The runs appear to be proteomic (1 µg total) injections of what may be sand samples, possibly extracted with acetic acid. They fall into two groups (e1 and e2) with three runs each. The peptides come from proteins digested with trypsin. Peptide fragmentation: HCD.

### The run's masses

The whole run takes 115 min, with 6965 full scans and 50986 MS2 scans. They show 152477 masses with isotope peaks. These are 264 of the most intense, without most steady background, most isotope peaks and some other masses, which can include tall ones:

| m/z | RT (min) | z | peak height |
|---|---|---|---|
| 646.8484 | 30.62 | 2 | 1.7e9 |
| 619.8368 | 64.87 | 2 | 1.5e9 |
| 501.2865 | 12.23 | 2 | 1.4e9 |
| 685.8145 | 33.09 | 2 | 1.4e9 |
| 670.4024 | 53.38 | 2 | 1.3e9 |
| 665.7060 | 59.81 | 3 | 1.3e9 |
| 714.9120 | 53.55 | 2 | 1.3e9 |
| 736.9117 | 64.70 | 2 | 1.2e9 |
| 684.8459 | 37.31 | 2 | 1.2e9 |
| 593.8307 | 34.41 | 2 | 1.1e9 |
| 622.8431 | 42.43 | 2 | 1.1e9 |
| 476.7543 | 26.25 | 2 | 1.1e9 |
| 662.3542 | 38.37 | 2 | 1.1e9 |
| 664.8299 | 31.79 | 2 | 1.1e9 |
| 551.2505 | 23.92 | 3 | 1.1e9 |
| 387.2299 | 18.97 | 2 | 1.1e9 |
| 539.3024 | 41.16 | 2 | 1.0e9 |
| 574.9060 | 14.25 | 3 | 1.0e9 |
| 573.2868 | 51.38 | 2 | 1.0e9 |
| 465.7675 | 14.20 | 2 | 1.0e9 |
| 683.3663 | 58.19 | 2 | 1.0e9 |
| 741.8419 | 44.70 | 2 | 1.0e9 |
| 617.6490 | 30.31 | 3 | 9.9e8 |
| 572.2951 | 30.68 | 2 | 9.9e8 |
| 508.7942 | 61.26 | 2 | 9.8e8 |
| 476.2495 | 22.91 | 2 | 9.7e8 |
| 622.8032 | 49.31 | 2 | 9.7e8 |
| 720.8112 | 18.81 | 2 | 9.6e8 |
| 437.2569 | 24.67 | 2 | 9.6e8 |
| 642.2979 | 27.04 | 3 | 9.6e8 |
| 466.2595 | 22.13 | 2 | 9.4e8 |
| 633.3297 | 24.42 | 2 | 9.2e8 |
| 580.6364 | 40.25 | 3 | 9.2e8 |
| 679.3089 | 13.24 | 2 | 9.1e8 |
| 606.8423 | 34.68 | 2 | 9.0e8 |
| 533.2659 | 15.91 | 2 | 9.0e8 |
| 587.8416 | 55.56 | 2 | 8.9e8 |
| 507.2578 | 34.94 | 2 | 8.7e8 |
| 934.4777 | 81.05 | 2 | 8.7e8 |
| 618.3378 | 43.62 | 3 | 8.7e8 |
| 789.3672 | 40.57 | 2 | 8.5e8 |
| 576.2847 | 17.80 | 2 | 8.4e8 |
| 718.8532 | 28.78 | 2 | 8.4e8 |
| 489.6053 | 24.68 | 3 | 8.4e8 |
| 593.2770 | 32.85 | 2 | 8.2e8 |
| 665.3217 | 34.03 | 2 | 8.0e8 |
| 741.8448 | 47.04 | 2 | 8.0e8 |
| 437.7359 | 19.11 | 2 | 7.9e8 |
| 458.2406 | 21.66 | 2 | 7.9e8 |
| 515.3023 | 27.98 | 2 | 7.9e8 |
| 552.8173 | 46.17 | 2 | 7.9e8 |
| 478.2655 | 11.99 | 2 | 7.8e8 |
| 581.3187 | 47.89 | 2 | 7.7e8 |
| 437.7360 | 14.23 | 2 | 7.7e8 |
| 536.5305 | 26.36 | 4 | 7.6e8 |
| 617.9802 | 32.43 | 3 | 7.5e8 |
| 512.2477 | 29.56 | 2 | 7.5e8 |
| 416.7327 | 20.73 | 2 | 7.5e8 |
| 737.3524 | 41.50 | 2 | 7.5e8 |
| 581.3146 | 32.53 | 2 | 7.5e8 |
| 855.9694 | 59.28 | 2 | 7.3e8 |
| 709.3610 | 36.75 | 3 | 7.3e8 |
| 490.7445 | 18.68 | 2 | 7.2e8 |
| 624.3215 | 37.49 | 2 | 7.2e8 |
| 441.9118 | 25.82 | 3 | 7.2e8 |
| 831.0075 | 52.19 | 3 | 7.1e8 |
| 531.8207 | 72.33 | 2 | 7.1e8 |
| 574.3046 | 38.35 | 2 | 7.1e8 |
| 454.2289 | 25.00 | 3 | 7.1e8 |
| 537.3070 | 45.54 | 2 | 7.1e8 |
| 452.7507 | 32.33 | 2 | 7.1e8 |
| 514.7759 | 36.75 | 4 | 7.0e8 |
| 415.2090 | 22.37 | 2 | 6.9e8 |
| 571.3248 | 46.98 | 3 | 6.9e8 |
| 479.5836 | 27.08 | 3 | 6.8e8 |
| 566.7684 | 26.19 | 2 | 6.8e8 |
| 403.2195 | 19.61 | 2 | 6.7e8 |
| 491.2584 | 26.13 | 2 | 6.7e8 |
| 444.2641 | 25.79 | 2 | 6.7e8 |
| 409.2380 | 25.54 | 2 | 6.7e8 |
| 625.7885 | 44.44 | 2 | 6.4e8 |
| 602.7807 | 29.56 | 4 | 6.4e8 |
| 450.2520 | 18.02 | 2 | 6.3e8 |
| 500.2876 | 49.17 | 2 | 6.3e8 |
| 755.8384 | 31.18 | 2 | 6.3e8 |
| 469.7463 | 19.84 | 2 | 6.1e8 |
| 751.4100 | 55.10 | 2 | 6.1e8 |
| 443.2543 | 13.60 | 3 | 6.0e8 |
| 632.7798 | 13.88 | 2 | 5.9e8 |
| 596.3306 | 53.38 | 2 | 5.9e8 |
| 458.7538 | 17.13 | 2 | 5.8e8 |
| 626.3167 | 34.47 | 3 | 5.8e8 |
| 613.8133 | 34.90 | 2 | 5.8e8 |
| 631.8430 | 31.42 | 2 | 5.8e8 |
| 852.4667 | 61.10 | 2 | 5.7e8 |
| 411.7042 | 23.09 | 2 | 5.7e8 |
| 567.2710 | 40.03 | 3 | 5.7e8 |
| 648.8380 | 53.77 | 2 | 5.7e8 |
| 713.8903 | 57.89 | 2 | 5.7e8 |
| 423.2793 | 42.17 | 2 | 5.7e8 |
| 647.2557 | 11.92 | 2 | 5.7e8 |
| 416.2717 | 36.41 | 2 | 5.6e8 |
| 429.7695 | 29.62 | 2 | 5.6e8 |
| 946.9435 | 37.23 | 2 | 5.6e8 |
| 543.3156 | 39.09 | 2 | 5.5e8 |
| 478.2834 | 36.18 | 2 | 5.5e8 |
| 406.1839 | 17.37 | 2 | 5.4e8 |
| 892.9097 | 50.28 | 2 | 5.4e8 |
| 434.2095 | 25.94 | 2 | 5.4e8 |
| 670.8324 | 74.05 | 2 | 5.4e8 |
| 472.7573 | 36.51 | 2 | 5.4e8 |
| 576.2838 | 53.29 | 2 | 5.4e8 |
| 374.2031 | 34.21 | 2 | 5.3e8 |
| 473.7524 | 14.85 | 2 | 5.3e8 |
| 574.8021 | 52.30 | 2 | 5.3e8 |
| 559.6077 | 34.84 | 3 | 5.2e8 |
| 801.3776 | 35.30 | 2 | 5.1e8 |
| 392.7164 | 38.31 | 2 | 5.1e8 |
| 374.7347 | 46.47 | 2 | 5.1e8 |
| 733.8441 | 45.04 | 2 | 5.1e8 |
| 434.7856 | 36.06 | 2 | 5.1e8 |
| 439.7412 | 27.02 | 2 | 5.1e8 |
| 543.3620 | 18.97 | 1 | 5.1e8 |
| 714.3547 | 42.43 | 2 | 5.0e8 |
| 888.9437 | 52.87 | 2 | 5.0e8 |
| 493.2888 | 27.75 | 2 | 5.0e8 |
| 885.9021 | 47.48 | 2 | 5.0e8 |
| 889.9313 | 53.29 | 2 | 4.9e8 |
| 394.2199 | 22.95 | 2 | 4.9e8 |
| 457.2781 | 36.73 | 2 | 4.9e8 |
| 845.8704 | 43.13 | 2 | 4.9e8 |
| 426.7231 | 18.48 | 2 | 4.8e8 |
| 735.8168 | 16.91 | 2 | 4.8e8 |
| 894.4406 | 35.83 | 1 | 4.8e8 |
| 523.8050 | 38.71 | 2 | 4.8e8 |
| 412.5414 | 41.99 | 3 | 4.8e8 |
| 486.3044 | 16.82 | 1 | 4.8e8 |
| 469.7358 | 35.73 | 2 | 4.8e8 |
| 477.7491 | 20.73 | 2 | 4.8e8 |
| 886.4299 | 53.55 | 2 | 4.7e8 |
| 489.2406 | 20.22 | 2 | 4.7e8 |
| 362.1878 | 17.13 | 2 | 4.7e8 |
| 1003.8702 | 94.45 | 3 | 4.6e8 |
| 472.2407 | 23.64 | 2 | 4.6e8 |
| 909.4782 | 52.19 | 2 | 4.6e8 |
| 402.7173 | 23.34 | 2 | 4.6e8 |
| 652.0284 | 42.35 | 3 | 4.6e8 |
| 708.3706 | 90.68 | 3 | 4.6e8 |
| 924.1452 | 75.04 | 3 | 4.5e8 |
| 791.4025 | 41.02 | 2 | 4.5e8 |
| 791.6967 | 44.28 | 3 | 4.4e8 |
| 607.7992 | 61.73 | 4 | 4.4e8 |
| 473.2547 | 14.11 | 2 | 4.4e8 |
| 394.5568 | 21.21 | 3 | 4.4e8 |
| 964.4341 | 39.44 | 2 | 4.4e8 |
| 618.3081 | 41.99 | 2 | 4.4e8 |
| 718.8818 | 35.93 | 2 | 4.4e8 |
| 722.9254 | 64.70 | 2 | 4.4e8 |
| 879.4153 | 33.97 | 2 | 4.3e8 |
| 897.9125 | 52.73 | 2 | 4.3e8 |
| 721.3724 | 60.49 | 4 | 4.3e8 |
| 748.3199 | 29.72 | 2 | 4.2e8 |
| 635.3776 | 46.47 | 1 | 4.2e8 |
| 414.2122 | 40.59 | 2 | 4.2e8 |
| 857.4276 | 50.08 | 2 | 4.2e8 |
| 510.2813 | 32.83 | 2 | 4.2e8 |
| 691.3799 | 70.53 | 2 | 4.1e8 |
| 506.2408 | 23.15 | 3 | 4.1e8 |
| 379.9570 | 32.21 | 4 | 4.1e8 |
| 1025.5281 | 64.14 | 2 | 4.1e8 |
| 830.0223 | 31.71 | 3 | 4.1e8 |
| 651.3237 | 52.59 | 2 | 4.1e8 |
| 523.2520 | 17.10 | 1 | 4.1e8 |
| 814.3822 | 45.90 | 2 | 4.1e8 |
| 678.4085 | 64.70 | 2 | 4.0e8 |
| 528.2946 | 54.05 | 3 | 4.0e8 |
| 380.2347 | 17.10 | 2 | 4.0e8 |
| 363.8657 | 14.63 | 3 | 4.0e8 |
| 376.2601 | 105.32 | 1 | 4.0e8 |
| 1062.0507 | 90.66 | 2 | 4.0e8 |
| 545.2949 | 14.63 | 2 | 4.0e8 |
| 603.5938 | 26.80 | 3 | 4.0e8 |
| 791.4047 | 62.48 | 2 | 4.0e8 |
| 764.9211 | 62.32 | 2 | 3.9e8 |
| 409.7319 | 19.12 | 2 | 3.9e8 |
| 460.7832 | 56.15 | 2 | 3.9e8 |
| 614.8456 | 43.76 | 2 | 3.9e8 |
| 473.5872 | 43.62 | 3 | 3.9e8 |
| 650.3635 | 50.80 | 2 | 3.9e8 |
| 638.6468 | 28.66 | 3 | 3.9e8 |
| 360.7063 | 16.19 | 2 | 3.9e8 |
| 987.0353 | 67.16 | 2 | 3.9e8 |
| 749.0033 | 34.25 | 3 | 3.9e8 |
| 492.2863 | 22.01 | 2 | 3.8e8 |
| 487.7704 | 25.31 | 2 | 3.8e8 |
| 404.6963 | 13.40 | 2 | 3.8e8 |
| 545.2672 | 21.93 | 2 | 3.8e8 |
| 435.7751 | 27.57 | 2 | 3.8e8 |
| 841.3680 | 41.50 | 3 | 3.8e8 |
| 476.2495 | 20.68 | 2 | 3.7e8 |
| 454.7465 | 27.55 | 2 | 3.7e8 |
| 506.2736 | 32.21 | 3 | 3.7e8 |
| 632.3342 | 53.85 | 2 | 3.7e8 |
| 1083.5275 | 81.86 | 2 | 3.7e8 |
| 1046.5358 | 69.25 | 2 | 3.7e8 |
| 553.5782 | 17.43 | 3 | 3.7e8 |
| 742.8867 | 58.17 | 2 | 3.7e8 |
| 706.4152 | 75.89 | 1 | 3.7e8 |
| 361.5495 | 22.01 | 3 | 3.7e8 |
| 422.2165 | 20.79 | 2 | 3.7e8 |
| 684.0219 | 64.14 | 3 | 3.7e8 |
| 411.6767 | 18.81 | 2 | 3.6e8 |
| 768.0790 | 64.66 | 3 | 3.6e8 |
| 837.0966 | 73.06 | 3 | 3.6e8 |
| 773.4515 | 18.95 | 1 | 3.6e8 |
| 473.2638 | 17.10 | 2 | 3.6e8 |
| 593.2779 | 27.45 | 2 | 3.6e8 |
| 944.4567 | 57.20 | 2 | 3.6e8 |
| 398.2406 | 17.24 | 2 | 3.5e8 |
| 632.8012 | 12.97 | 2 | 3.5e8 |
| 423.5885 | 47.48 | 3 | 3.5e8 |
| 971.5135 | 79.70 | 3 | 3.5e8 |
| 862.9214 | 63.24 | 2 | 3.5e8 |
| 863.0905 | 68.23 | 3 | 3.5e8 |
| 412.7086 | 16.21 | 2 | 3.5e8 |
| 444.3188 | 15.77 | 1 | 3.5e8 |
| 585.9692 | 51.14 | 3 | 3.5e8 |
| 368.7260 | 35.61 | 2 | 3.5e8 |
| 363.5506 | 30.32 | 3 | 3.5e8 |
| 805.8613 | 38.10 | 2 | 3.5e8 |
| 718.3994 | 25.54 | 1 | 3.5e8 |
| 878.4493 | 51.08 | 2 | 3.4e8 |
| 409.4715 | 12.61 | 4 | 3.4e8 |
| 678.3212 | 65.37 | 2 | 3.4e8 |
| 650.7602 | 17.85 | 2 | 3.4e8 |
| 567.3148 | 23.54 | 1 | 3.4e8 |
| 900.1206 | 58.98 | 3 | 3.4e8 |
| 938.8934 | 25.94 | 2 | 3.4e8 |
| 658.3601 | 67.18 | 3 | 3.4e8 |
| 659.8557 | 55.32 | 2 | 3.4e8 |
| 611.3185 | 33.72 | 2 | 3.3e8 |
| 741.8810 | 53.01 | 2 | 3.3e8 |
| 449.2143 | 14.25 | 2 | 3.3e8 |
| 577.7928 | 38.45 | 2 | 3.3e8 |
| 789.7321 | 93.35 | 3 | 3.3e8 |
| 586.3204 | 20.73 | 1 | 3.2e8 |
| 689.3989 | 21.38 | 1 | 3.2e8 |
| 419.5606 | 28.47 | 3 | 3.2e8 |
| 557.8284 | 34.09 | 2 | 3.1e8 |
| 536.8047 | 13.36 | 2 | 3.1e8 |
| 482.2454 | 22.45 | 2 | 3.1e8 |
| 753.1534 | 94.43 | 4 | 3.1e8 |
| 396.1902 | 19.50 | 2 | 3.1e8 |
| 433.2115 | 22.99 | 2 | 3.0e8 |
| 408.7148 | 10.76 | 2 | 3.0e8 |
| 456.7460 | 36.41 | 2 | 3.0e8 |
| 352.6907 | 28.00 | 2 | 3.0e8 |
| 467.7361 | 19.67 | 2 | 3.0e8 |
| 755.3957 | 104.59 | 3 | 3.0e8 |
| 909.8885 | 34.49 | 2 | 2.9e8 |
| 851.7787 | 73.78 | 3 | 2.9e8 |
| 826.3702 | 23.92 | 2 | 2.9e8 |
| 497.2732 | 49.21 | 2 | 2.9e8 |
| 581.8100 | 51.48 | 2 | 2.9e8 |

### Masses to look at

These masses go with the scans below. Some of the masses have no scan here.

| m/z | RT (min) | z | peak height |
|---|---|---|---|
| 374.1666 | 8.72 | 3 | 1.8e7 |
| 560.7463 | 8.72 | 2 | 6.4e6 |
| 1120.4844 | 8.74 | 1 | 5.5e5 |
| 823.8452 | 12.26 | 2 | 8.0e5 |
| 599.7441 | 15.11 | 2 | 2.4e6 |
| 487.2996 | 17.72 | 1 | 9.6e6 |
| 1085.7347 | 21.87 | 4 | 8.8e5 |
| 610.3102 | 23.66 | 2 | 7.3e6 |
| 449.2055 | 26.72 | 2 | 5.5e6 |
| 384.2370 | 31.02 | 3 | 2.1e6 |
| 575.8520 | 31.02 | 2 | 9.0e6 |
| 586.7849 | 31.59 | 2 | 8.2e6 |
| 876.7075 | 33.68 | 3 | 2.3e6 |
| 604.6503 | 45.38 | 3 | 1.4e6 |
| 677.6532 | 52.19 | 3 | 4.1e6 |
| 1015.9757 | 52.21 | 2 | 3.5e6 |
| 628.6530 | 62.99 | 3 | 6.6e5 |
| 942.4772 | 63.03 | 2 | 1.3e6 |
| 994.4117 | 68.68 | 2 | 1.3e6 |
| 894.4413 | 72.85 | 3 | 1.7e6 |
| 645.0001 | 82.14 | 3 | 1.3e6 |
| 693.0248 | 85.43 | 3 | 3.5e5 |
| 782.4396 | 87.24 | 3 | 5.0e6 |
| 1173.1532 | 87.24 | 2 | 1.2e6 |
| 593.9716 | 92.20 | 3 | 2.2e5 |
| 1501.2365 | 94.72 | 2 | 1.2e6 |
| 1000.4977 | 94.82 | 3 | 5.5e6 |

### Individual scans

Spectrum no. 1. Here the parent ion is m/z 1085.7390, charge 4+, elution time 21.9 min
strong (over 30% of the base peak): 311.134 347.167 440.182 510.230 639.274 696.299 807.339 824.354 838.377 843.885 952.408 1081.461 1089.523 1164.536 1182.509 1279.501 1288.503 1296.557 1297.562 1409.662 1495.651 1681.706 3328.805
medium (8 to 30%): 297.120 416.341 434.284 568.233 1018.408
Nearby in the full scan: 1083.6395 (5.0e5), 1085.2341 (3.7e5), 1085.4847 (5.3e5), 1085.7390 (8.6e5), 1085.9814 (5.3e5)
Potential peptides:
  QQAEQAQAQDNVQHQPATGDAQQGQGQAQNTEQQGEYDGR as its M+2 isotope: medium, 75%
  QQAEQAQAQDNVQHQPATGDAQQGQGQ(deam)AQNTEQQGEYDGR as its M+1 isotope: very low, 5%
Assignments, assuming the first:
311.13 b3-NH3
347.17 y3
440.18 b4-NH3
510.23 y4
568.23 b5-NH3
639.27 y5
696.30 y6
807.34 y7-NH3
824.35 y7
838.38 b8-NH3
843.89 b15-H2O^2
952.41 y8
1081.46 y9
1164.54 b22-NH3^2
1182.51 y10
1279.50 y11-NH3
1296.56 y11
1297.56 y11 isotope
1495.65 y13

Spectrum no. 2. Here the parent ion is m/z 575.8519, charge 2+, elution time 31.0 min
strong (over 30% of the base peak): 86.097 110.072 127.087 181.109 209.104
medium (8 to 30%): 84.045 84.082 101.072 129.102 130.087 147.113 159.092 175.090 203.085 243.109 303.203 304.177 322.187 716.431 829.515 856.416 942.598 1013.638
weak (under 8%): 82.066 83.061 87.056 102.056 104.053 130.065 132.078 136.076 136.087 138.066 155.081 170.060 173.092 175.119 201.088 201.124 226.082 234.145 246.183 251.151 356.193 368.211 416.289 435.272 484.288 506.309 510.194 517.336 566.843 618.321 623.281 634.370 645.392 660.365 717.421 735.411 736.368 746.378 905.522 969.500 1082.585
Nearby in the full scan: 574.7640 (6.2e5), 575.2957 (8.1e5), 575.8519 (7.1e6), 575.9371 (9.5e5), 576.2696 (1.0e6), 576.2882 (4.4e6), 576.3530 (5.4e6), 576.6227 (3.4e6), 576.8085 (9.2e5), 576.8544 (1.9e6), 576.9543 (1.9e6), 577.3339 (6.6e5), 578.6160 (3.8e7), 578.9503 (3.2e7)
Potential peptides:
  HALLAQTLGVK: high, 99%
Assignments:
84.05 imm(Q-NH3)
84.08 imm(K-NH3)
86.10 imm(L/I)
101.07 imm(Q)
110.07 imm(H)
129.10 y1-H2O
130.09 y1-NH3
147.11 y1
181.11 a2
209.10 b2
246.18 y2
303.20 y3
304.18 b3-H2O
322.19 b3
368.21 b7^2
416.29 y4
435.27 b4
506.31 b5
517.34 y5
566.84 parent-H2O^2
634.37 b6
645.39 y6
716.43 y7
735.41 b7
829.52 y8
905.52 b9
942.60 y9
1013.64 y10

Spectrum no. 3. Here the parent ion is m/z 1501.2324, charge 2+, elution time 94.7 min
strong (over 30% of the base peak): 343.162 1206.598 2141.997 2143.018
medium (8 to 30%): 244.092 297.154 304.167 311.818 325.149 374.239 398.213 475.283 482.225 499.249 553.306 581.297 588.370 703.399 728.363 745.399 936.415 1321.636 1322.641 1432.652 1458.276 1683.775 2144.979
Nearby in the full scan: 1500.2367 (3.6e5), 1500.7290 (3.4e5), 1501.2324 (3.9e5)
Potential peptides:
  ENVVGVFLPVFDAYQDGPDAYDLTGLGK as its M+2 isotope: medium, 80%
  EN(deam)VVGVFLPVFDAYQDGPDAYDLTGLGK as its M+1 isotope: very low, 10%
Assignments, assuming the first:
244.09 b2
304.17 int. GVF
325.15 b3-H2O
343.16 b3
374.24 y4
475.28 y5
482.23 b5-NH3
499.25 b5
581.30 b6-NH3
588.37 y6
703.40 y7
728.36 b7-NH3
745.40 b7
1206.60 y12
1321.64 y13
1322.64 y13 isotope
1432.65 y14-NH3
1683.78 y16
2142.00 y20
2143.02 y20 isotope

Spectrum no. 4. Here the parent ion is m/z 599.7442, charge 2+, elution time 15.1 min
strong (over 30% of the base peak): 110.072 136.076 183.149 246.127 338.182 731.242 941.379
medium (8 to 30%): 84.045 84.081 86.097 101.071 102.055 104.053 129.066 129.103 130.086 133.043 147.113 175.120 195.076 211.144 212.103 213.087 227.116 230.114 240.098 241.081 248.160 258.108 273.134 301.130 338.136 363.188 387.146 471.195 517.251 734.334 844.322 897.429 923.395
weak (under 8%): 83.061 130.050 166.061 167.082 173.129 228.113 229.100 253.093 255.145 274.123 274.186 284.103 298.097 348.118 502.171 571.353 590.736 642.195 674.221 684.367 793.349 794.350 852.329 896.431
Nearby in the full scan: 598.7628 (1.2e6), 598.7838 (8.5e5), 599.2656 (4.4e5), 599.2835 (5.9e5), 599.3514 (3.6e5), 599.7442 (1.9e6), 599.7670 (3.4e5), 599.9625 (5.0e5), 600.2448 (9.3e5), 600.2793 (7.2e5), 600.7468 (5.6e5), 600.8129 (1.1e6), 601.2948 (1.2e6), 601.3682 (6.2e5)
Potential peptides:
  QEPLGGDDC(cam)HA: high, 99%
Assignments:
84.05 imm(E-H2O)
86.10 imm(L/I)
101.07 a1
102.06 imm(E)
110.07 imm(H)
133.04 imm(C(cam))
227.12 y2
230.11 a2
240.10 b2-H2O
241.08 b2-NH3
258.11 b2
338.14 b3-NH3
387.15 y3
471.20 y9^2
502.17 y4
590.74 parent-H2O^2
674.22 y6
731.24 y7
844.32 y8
941.38 y9

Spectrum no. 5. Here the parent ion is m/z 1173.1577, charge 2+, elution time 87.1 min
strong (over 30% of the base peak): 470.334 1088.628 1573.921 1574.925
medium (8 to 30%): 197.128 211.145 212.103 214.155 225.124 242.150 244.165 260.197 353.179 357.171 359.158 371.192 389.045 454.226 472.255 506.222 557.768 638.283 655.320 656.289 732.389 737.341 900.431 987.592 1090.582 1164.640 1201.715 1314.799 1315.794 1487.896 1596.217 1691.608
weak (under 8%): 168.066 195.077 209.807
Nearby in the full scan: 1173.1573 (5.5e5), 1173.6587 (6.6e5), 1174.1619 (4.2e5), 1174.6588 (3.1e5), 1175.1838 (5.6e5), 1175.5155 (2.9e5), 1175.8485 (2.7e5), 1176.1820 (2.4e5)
Potential peptides:
  QLETNSVSTALITQEFLPLLK: fairly high, 90%
Assignments:
211.15 int. LP
214.16 a2
225.12 b2-NH3
242.15 b2
260.20 y2
353.18 b3-H2O
359.16 int. TQE
371.19 b3
454.23 b4-H2O
470.33 y4
506.22 int. TQEF
656.29 b6-NH3
987.59 y8
1088.63 y9
1164.64 parent-NH3^2
1201.72 y10
1314.80 y11
1315.79 y11 isotope
1573.92 y14
1574.93 y14 isotope

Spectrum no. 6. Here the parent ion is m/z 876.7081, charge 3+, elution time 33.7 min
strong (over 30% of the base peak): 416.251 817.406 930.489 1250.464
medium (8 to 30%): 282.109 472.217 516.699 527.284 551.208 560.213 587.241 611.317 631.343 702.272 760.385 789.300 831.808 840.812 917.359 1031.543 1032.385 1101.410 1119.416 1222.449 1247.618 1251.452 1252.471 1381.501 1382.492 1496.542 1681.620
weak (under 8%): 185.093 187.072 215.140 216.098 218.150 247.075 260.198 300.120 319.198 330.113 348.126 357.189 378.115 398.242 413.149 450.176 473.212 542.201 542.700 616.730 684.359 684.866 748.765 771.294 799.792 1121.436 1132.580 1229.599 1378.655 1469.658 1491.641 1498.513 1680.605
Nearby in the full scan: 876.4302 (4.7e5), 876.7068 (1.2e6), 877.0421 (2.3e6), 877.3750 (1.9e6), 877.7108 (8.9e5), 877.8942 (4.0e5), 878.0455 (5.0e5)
Potential peptides:
  RAEDDDSQDSMMDTTIGESQPTAK: high, 99%
Assignments:
187.07 int. GE
215.14 int. TI
216.10 int. SQ
218.15 y2
247.08 int. MD
319.20 y3
357.19 b3
378.12 int. MMD
398.24 y4-H2O
416.25 y4
450.18 b8-H2O^2
472.22 b4
516.70 b9^2
527.28 y5-NH3
551.21 b10-H2O^2
560.21 b10^2
587.24 b5
616.73 b11-H2O^2
631.34 y6
702.27 b6
748.77 b13^2
760.39 y7
771.29 b7-H2O
789.30 b7
817.41 y8
840.81 b15-H2O^2
917.36 b8
930.49 y9
1031.54 y10
1032.39 b9
1101.41 b10-H2O
1119.42 b10
1132.58 y11
1229.60 y12-H2O
1247.62 y12
1250.46 b11
1378.66 y13
1381.50 b12
1496.54 b13
1680.61 b15-H2O
1681.62 b15-NH3

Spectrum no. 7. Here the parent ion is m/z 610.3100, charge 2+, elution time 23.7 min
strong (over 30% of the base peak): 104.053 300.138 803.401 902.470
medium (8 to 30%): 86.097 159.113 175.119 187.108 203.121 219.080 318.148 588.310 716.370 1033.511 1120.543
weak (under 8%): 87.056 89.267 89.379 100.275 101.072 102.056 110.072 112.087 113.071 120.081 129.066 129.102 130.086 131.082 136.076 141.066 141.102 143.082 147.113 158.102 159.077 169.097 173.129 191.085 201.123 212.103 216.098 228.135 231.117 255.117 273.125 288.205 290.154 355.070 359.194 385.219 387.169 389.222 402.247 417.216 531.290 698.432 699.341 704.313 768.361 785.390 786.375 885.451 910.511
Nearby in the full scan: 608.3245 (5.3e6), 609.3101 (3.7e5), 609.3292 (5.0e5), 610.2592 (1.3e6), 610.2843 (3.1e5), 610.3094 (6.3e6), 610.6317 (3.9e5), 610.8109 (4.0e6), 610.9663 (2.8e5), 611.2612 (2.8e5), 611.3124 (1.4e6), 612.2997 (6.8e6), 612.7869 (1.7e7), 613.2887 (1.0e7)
Potential peptides:
  VSMVSQGENIR: high, 99%
Assignments:
86.10 imm(L/I)
87.06 imm(N)
101.07 imm(Q)
102.06 imm(E)
104.05 imm(M)
112.09 imm(R-NH3)
159.11 a2
169.10 b2-H2O
175.12 y1
187.11 b2
191.09 int. SM-CO
203.12 int. MV-CO
216.10 int. SQ
219.08 int. SM
228.14 int. NI
231.12 int. MV
288.21 y2
290.15 a3
300.14 b3-H2O
318.15 b3
385.22 y3-NH3
389.22 a4
402.25 y3
417.22 b4
531.29 y4
588.31 y5
699.34 y6-NH3
716.37 y6
785.39 y7-H2O
786.38 y7-NH3
803.40 y7
885.45 y8-NH3
902.47 y8
1033.51 y9
1120.54 y10

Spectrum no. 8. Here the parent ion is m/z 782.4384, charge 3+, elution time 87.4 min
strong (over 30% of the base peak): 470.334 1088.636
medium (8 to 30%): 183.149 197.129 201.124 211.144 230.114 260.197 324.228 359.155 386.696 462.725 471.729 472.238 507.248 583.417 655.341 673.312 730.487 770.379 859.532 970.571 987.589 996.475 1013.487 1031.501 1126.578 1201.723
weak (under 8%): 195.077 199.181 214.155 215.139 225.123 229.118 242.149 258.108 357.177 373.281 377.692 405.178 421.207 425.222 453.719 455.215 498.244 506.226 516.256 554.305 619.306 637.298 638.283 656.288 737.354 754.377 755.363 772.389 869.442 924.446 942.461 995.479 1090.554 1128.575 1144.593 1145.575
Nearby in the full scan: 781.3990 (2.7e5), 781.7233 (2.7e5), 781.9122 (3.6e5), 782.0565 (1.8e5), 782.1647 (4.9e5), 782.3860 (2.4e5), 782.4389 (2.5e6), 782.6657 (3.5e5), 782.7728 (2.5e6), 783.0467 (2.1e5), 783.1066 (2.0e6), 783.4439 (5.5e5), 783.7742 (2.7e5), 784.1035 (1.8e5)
Same neutral mass as scan 5, in a different charge state and at about the same time. Recurring here: that scan's b2, y2, y4, y8, y9 and y10.
Potential peptides:
  QLETNSVSTALITQEFLPLLK: high, 99%
Assignments:
183.15 int. LP-CO
197.13 int. IT-H2O
211.14 int. LP
214.16 a2
215.14 int. IT
225.12 b2-NH3
230.11 int. TQ
242.15 b2
258.11 int. QE
260.20 y2
324.23 int. LPL
359.16 int. TQE
373.28 y3
405.18 int. QEF
455.22 b4-NH3
470.33 y4
472.24 b4
506.23 int. TQEF
583.42 y5
656.29 b6-NH3
673.31 b6
730.49 y6
754.38 b7-H2O
755.36 b7-NH3
772.39 b7
859.53 y7
942.46 b9-H2O
970.57 y8-NH3
987.59 y8
1013.49 b10-H2O
1031.50 b10
1088.64 y9
1126.58 b11-H2O
1144.59 b11
1201.72 y10

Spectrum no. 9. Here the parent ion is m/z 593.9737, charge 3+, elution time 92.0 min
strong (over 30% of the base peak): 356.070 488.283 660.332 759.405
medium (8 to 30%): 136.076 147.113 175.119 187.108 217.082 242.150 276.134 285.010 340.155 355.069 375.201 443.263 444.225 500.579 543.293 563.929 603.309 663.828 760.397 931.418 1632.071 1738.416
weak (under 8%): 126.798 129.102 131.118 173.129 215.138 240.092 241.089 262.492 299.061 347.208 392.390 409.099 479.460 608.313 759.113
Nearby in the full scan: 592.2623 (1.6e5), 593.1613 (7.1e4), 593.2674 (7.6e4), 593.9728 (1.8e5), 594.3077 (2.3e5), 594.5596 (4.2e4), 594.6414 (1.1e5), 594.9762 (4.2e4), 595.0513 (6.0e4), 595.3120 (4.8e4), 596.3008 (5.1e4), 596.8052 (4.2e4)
Potential peptides:
  AGFVSVMSELVGDIAER: fairly high, 90%
Assignments:
175.12 y1
187.11 int. VS
217.08 int. SE
276.13 b3
347.21 a4
375.20 b4
444.23 b5-H2O
488.28 y4
543.29 b6-H2O
603.31 y5
660.33 y6
759.41 y7

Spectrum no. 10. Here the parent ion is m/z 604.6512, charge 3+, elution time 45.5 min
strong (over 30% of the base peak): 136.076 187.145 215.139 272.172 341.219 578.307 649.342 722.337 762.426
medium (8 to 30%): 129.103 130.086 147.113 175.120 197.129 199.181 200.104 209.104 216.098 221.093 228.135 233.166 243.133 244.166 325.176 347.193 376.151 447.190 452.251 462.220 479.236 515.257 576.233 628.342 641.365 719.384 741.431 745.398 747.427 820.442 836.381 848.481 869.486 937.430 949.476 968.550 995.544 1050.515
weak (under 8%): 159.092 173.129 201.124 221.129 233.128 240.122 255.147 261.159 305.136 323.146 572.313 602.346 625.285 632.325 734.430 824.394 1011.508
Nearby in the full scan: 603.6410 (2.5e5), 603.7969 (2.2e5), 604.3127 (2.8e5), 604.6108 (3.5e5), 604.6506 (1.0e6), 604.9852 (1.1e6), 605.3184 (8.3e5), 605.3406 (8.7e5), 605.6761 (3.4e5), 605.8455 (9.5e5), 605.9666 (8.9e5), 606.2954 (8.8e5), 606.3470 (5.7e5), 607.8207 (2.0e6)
Potential peptides:
  HANVGVALLTNPYDAEK: high, 99%
Assignments:
129.10 y1-H2O
130.09 y1-NH3
136.08 imm(Y)
147.11 y1
209.10 b2
228.14 int. GVA
240.12 b5^2
305.14 b3-H2O
323.15 b3
325.18 b7^2
341.22 int. GVAL
347.19 y3
376.15 int. PYD
447.19 int. PYDA
462.22 y4
479.24 b5
576.23 int. PYDAE
578.31 b6
625.29 y5
649.34 b7
722.34 y6
734.43 a8
745.40 y14^2
762.43 b8
836.38 y7
937.43 y8
1050.52 y9

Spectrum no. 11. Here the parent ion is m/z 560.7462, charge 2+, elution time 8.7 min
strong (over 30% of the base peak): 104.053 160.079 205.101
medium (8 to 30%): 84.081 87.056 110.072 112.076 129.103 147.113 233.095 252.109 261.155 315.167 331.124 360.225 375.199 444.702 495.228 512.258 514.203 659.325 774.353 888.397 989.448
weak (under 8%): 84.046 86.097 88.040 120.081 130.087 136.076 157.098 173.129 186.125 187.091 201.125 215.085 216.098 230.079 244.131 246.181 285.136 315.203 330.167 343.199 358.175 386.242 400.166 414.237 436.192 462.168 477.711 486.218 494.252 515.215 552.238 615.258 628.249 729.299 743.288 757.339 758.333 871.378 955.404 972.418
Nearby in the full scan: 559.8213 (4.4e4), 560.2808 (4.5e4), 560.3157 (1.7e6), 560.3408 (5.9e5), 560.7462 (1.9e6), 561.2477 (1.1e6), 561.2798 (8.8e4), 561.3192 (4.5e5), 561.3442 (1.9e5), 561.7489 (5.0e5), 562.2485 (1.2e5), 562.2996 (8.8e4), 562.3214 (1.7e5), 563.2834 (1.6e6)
Potential peptides:
  MTNDFHNNK: high, 99%
Assignments:
84.08 imm(K-NH3)
87.06 imm(N)
88.04 imm(D)
104.05 imm(M)
110.07 imm(H)
120.08 imm(F)
129.10 y1-H2O
130.09 y1-NH3
147.11 y1
205.10 a2
215.09 b2-H2O
216.10 int. TN
230.08 int. ND
233.10 b2
244.13 y2-NH3
252.11 int. HN
261.16 y2
285.14 int. FH
330.17 y5^2
331.12 int. TND
358.18 y3-NH3
375.20 y3
436.19 y7-NH3^2
444.70 y7^2
462.17 b4
486.22 y8-H2O^2
495.23 y8^2
512.26 y4
514.20 int. NDFH
552.24 parent-NH3^2
659.33 y5
774.35 y6
871.38 y7-NH3
888.40 y7
972.42 y8-NH3
989.45 y8

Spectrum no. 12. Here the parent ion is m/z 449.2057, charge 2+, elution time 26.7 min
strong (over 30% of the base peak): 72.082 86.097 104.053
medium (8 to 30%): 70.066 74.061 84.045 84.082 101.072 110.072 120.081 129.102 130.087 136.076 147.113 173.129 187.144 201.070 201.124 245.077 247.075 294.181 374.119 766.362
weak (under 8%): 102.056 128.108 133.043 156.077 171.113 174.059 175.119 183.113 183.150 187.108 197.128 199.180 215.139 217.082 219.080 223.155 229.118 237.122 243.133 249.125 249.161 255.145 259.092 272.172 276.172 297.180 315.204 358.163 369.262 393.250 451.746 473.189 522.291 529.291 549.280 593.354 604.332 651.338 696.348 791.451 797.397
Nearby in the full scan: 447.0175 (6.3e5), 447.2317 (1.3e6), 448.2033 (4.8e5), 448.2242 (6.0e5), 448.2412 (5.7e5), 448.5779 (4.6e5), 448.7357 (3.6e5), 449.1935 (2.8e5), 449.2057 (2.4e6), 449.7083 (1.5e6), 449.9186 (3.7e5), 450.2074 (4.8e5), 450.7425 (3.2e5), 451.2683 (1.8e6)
Potential peptides:
  MDEEVFK: high, 99%
Assignments:
72.08 imm(V)
84.05 imm(E-H2O)
84.08 imm(K-NH3)
102.06 imm(E)
104.05 imm(M)
120.08 imm(F)
129.10 y1-H2O
130.09 y1-NH3
147.11 y1
219.08 a2
247.08 b2
276.17 y2-H2O
294.18 y2
358.16 int. EEV
374.12 int. DEE
393.25 y3
473.19 int. DEEV
522.29 y4
651.34 y5
766.36 y6

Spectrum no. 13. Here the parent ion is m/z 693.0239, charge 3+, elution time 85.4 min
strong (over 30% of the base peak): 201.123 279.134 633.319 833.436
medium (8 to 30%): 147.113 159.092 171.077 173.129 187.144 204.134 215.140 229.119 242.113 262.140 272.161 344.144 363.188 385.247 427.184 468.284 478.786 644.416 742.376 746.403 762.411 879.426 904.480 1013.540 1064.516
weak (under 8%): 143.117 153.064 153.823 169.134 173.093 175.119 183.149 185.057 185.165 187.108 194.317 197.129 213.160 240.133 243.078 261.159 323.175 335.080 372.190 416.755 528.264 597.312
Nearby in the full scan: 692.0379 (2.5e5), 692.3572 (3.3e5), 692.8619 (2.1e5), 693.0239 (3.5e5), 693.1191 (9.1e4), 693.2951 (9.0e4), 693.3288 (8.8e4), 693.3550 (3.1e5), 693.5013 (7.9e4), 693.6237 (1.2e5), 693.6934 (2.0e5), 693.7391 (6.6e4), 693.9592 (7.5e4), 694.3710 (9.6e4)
Potential peptides:
  TGILSILDEAC(cam)ASIGNVTDK: high, 98%
Assignments:
147.11 y1
173.09 y3-H2O^2
262.14 y2
272.16 b3
363.19 y3
372.19 int. SIGN
385.25 b4
633.32 y6
746.40 y7
833.44 y8
904.48 y9
1013.54 b10
1064.52 y10

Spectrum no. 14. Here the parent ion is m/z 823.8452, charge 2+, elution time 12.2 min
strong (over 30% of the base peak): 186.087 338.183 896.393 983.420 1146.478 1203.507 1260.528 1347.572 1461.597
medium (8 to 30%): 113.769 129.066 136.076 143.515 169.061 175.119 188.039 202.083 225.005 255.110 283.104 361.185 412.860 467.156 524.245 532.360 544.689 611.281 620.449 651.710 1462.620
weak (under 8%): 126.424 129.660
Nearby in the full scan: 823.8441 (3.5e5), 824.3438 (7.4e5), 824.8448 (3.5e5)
Potential peptides:
  GQNSGGYSGNNSGEYR: high, 99%
Assignments:
136.08 imm(Y)
169.06 b2-NH3
175.12 y1
186.09 b2
202.08 int. NS
283.10 b3-NH3
338.18 y2
524.25 y4
611.28 y5
896.39 y8
983.42 y9
1146.48 y10
1203.51 y11
1260.53 y12
1347.57 y13
1461.60 y14

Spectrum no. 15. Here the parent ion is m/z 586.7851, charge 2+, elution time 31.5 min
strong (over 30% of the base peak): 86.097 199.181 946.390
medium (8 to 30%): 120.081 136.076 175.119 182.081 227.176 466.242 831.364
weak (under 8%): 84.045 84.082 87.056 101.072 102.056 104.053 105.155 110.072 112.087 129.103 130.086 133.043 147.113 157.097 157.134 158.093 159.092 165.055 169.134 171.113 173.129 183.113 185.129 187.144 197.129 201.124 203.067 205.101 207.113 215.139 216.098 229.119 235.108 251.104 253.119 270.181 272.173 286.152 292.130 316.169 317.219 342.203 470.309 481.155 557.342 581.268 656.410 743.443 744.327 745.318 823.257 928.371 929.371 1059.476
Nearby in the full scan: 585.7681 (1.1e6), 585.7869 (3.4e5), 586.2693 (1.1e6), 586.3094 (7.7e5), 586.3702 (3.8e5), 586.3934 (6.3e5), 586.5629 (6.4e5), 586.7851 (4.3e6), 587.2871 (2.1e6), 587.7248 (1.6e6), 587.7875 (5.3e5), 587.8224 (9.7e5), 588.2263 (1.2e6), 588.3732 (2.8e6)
Potential peptides:
  LLDSYDYQR: high, 99%
Assignments:
84.05 imm(Q-NH3)
86.10 imm(L/I)
101.07 imm(Q)
112.09 imm(R-NH3)
136.08 imm(Y)
158.09 y1-NH3
175.12 y1
199.18 a2
201.12 int. LD-CO
203.07 int. DS
227.18 b2
229.12 int. LD
251.10 int. SY
286.15 y2-NH3
292.13 int. YQ
342.20 b3
466.24 y3
481.16 int. DSYD
581.27 y4
744.33 y5
831.36 y6
929.37 y7-NH3
946.39 y7
1059.48 y8

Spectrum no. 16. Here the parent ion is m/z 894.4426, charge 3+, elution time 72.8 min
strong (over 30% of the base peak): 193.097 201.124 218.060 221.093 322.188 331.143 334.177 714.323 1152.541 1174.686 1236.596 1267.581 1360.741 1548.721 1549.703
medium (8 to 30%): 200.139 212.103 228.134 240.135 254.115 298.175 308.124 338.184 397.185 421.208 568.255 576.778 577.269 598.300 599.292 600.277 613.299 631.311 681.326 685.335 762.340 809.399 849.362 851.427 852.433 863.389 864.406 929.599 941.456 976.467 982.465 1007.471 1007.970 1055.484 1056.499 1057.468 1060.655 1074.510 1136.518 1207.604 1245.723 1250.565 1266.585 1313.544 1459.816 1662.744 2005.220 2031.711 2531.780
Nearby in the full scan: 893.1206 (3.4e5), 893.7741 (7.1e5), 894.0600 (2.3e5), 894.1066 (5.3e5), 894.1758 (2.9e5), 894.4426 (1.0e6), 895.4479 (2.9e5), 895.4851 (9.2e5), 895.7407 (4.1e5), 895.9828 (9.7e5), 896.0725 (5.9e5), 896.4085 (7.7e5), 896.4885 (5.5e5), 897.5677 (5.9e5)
Potential peptides:
  GYIISPSLWNPNANPNNLNYDFR as its M+2 isotope: high, 98%
Assignments:
193.10 a2
221.09 b2
298.18 int. ISP
322.19 y2
334.18 b3
397.19 int. NPNA
568.26 y9-NH3^2
576.78 y9^2
598.30 int. PSLWN
600.28 y4
714.32 y5
809.40 y6-H2O
941.46 y7
1055.48 y8
1152.54 y9
1266.59 y10
1267.58 y10 isotope
1548.72 y13
1662.74 y14

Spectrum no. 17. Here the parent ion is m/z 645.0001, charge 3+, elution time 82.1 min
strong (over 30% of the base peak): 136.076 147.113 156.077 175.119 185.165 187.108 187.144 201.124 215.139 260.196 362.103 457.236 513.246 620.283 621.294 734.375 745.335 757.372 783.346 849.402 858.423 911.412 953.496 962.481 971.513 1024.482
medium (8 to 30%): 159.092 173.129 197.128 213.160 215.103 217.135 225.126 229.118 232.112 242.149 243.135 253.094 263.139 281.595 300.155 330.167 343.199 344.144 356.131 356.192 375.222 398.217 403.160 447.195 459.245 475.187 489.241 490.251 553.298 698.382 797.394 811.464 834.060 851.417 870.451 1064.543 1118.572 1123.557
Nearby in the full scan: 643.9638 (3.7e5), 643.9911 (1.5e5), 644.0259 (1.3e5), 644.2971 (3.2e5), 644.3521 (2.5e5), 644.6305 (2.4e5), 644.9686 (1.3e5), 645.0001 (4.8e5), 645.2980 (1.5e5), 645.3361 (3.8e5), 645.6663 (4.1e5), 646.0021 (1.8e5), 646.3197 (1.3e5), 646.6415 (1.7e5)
Potential peptides:
  IFHDMLLTLDLMDDIK: high, 99%
Assignments:
147.11 y1
260.20 y2
330.17 int. TLD
344.14 int. DDI
362.10 int. MDD
375.22 y3
398.22 b3
475.19 int. DLMD
490.25 y4
513.25 b4
621.29 y5
734.38 y6
757.37 b6
849.40 y7
870.45 b7
953.50 b8-H2O
962.48 y8
971.51 b8

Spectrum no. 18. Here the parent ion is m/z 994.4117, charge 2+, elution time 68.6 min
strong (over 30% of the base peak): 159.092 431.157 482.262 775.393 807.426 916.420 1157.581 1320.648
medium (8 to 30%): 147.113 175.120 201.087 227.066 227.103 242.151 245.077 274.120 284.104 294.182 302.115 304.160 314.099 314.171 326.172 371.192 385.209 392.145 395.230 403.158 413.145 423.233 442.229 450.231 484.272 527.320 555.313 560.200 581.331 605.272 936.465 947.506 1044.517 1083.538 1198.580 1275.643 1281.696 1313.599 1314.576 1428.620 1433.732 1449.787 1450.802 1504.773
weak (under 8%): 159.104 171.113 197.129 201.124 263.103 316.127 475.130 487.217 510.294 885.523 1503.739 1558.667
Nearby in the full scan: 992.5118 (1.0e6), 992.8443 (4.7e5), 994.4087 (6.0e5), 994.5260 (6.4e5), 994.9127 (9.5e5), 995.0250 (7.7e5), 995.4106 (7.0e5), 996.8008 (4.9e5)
Potential peptides:
  (ac)-SDWEDDDFEPEVSTFK: high, 99%
Assignments:
147.11 y1
159.09 imm(W)
227.07 b2-H2O
245.08 b2
294.18 y2
326.17 int. PEV
392.15 int. DFE
395.23 y3
403.16 a3
413.15 b3-H2O
431.16 b3
475.13 int. EDDD
482.26 y4
560.20 b4
581.33 y5
807.43 y7
936.47 y8
1083.54 y9
1313.60 y11
1428.62 y12
Probable second peptide in the scan: GIAELAIYPAVDPLDSTSR, 2+, precursor 994.52. Ions: b2 171.11, y1 175.12, b3 242.15, b4 371.19, y4 450.23, b6 555.31, y7 775.39, y11 1157.58, y12 1320.65, y13 1433.73, y14 1504.77

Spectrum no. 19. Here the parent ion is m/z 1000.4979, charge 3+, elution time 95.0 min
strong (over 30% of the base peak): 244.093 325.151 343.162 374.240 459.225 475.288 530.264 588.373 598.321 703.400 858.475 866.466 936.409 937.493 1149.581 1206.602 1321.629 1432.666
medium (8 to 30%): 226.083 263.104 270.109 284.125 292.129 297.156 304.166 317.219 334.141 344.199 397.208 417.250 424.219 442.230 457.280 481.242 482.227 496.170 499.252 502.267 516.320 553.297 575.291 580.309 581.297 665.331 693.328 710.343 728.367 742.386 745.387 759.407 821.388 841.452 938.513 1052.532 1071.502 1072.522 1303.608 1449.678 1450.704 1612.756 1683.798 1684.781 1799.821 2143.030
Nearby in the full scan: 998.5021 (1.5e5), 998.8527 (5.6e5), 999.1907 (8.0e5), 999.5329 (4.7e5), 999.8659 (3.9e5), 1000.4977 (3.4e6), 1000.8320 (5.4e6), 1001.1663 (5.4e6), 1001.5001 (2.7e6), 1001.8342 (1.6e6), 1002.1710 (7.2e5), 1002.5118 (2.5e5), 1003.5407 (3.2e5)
Potential peptides:
  ENVVGVFLPVFDAYQDGPDAYDLTGLGK: high, 99%
Assignments:
226.08 b2-H2O
244.09 b2
263.10 int. FD
270.11 int. DGP
284.13 int. PDA
292.13 int. YQ
304.17 int. GVF
317.22 y3
325.15 b3-H2O
334.14 int. FDA
343.16 b3
344.20 int. PVF
374.24 y4
417.25 int. GVFL
424.22 b4-H2O
442.23 b4
457.28 y5-H2O
459.23 int. PVFD
475.29 y5
481.24 b5-H2O
482.23 b5-NH3
499.25 b5
530.26 int. PVFDA
575.29 y11^2
580.31 b6-H2O
581.30 b6-NH3
588.37 y6
598.32 b6
693.33 int. PVFDAY
703.40 y7
728.37 b7-NH3
745.39 b7
841.45 b8-NH3
858.48 b8
866.47 y8
937.49 y9
1052.53 y10
1071.50 y20^2
1149.58 y11
1206.60 y12
1303.61 y13-H2O
1321.63 y13
1432.67 y14-NH3
1449.68 y14
1612.76 y15
1683.80 y16

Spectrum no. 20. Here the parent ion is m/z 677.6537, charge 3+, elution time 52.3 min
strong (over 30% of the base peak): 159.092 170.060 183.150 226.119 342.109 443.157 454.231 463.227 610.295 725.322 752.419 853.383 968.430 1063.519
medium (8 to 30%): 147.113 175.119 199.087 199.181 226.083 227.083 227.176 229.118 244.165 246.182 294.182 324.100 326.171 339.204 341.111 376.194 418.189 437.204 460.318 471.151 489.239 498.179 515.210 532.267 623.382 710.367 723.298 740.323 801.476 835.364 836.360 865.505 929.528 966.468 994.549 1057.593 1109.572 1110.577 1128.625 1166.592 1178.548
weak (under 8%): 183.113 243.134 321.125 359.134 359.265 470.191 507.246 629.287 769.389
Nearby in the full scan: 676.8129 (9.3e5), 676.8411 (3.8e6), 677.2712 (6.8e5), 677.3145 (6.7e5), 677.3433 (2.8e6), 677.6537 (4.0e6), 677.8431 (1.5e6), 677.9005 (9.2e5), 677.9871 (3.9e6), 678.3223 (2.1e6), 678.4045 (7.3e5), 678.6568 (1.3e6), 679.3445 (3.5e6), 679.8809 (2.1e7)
Potential peptides:
  IGDDNPQIDPIQDFSSNR: high, 99%
Assignments:
175.12 y1
326.17 int. IDP
339.20 int. PQI
376.19 y3
418.19 y7-H2O^2
454.23 int. PQID
463.23 y4
498.18 b5-NH3
515.21 b5
532.27 y9^2
610.30 y5
723.30 b7-NH3
725.32 y6
740.32 b7
835.36 y7-H2O
836.36 y7-NH3
853.38 y7
966.47 y8
968.43 b9
1063.52 y9
Probable second peptide in the scan: WGDEIEYTIVK, 2+, precursor 676.84. Ions: y1 147.11, y2 246.18, b3 359.13, y3 359.27, y6 752.42, y7 865.51, y8 994.55, y9 1109.57, y10 1166.59

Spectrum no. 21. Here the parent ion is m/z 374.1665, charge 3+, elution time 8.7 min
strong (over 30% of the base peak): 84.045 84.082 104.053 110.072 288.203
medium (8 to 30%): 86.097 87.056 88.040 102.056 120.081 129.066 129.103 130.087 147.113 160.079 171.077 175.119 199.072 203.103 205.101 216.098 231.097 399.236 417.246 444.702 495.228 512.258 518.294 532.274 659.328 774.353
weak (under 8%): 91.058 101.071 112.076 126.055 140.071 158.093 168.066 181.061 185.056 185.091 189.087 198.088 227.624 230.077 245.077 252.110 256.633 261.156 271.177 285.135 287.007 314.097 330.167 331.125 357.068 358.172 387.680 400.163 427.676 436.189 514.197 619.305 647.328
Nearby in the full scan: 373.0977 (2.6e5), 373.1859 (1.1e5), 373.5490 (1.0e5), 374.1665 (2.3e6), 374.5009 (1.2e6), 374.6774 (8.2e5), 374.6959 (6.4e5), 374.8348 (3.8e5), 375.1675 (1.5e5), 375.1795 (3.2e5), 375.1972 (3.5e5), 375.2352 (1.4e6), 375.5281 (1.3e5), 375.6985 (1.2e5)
The same neutral mass as scan 11, at another charge and at about the same time. Shared peaks include scan 11's y1, y2, y4, y5, y5^2, y6, y7^2 and y8^2.
Potential peptides:
  MTNDFHNNK: high, 99%
Assignments:
84.08 imm(K-NH3)
87.06 imm(N)
88.04 imm(D)
104.05 imm(M)
110.07 imm(H)
120.08 imm(F)
129.10 y1-H2O
130.09 y1-NH3
147.11 y1
205.10 a2
256.63 y4^2
261.16 y2
330.17 y5^2
331.13 int. TND
358.17 y3-NH3
387.68 y6^2
400.16 int. DFH
436.19 y7-NH3^2
444.70 y7^2
495.23 y8^2
512.26 y4
659.33 y5
774.35 y6

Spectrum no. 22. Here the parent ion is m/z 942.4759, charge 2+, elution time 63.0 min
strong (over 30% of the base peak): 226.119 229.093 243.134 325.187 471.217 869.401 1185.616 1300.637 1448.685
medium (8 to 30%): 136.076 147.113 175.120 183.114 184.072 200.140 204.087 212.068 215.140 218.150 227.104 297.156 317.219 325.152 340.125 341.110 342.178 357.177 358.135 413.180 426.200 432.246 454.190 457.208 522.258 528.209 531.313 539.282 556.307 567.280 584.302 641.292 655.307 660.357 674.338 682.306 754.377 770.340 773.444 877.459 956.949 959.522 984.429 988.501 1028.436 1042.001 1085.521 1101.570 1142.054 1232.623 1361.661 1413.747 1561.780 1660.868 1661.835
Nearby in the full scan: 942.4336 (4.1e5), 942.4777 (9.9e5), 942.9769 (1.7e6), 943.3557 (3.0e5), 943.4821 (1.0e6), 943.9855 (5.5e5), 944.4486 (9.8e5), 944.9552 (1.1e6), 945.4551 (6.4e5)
Potential peptides:
  LENNIDPEWLEVDVAK: high, 99%
Assignments:
147.11 y1
200.14 y2-H2O
215.14 a2
218.15 y2
243.13 b2
317.22 y3
340.13 int. ENN-H2O
342.18 int. NNI
357.18 b3
358.14 int. ENN
413.18 int. PEW
432.25 y4
454.19 b4-NH3
457.21 int. NNID
471.22 b4
528.21 int. DPEW
531.31 y5
556.31 a5
567.28 b5-NH3
584.30 b5
655.31 int. PEWLE
660.36 y6
682.31 b6-NH3
754.38 int. PEWLEV
773.44 y7
959.52 y8
1185.62 y10
1300.64 y11

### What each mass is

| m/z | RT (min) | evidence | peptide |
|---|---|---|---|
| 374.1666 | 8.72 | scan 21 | MTNDFHNNK |
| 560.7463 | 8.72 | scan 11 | MTNDFHNNK |
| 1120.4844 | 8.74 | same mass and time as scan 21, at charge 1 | MTNDFHNNK |
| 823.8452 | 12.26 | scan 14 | GQNSGGYSGNNSGEYR |
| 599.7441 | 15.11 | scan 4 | QEPLGGDDC(cam)HA |
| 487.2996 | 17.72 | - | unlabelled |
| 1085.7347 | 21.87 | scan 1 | QQAEQAQAQDNVQHQPATGDAQQGQGQAQNTEQQGEYDGR as its M+2 isotope (uncertain) |
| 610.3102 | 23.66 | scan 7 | VSMVSQGENIR |
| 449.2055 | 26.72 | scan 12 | MDEEVFK |
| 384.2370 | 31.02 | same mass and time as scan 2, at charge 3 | HALLAQTLGVK |
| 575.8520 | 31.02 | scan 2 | HALLAQTLGVK |
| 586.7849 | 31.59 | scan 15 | LLDSYDYQR |
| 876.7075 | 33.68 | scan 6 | RAEDDDSQDSMMDTTIGESQPTAK |
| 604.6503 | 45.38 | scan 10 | HANVGVALLTNPYDAEK |
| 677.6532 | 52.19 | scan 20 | IGDDNPQIDPIQDFSSNR |
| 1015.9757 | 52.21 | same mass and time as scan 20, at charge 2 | IGDDNPQIDPIQDFSSNR |
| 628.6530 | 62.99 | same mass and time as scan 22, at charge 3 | LENNIDPEWLEVDVAK |
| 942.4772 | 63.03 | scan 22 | LENNIDPEWLEVDVAK |
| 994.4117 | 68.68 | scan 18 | (ac)-SDWEDDDFEPEVSTFK |
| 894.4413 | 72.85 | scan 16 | GYIISPSLWNPNANPNNLNYDFR as its M+2 isotope |
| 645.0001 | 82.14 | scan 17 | IFHDMLLTLDLMDDIK |
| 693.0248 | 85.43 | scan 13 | TGILSILDEAC(cam)ASIGNVTDK |
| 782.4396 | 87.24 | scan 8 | QLETNSVSTALITQEFLPLLK |
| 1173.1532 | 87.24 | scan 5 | QLETNSVSTALITQEFLPLLK |
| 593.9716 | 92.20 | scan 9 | AGFVSVMSELVGDIAER |
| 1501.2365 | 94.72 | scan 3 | ENVVGVFLPVFDAYQDGPDAYDLTGLGK as its M+2 isotope (uncertain) |
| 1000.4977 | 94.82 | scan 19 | ENVVGVFLPVFDAYQDGPDAYDLTGLGK |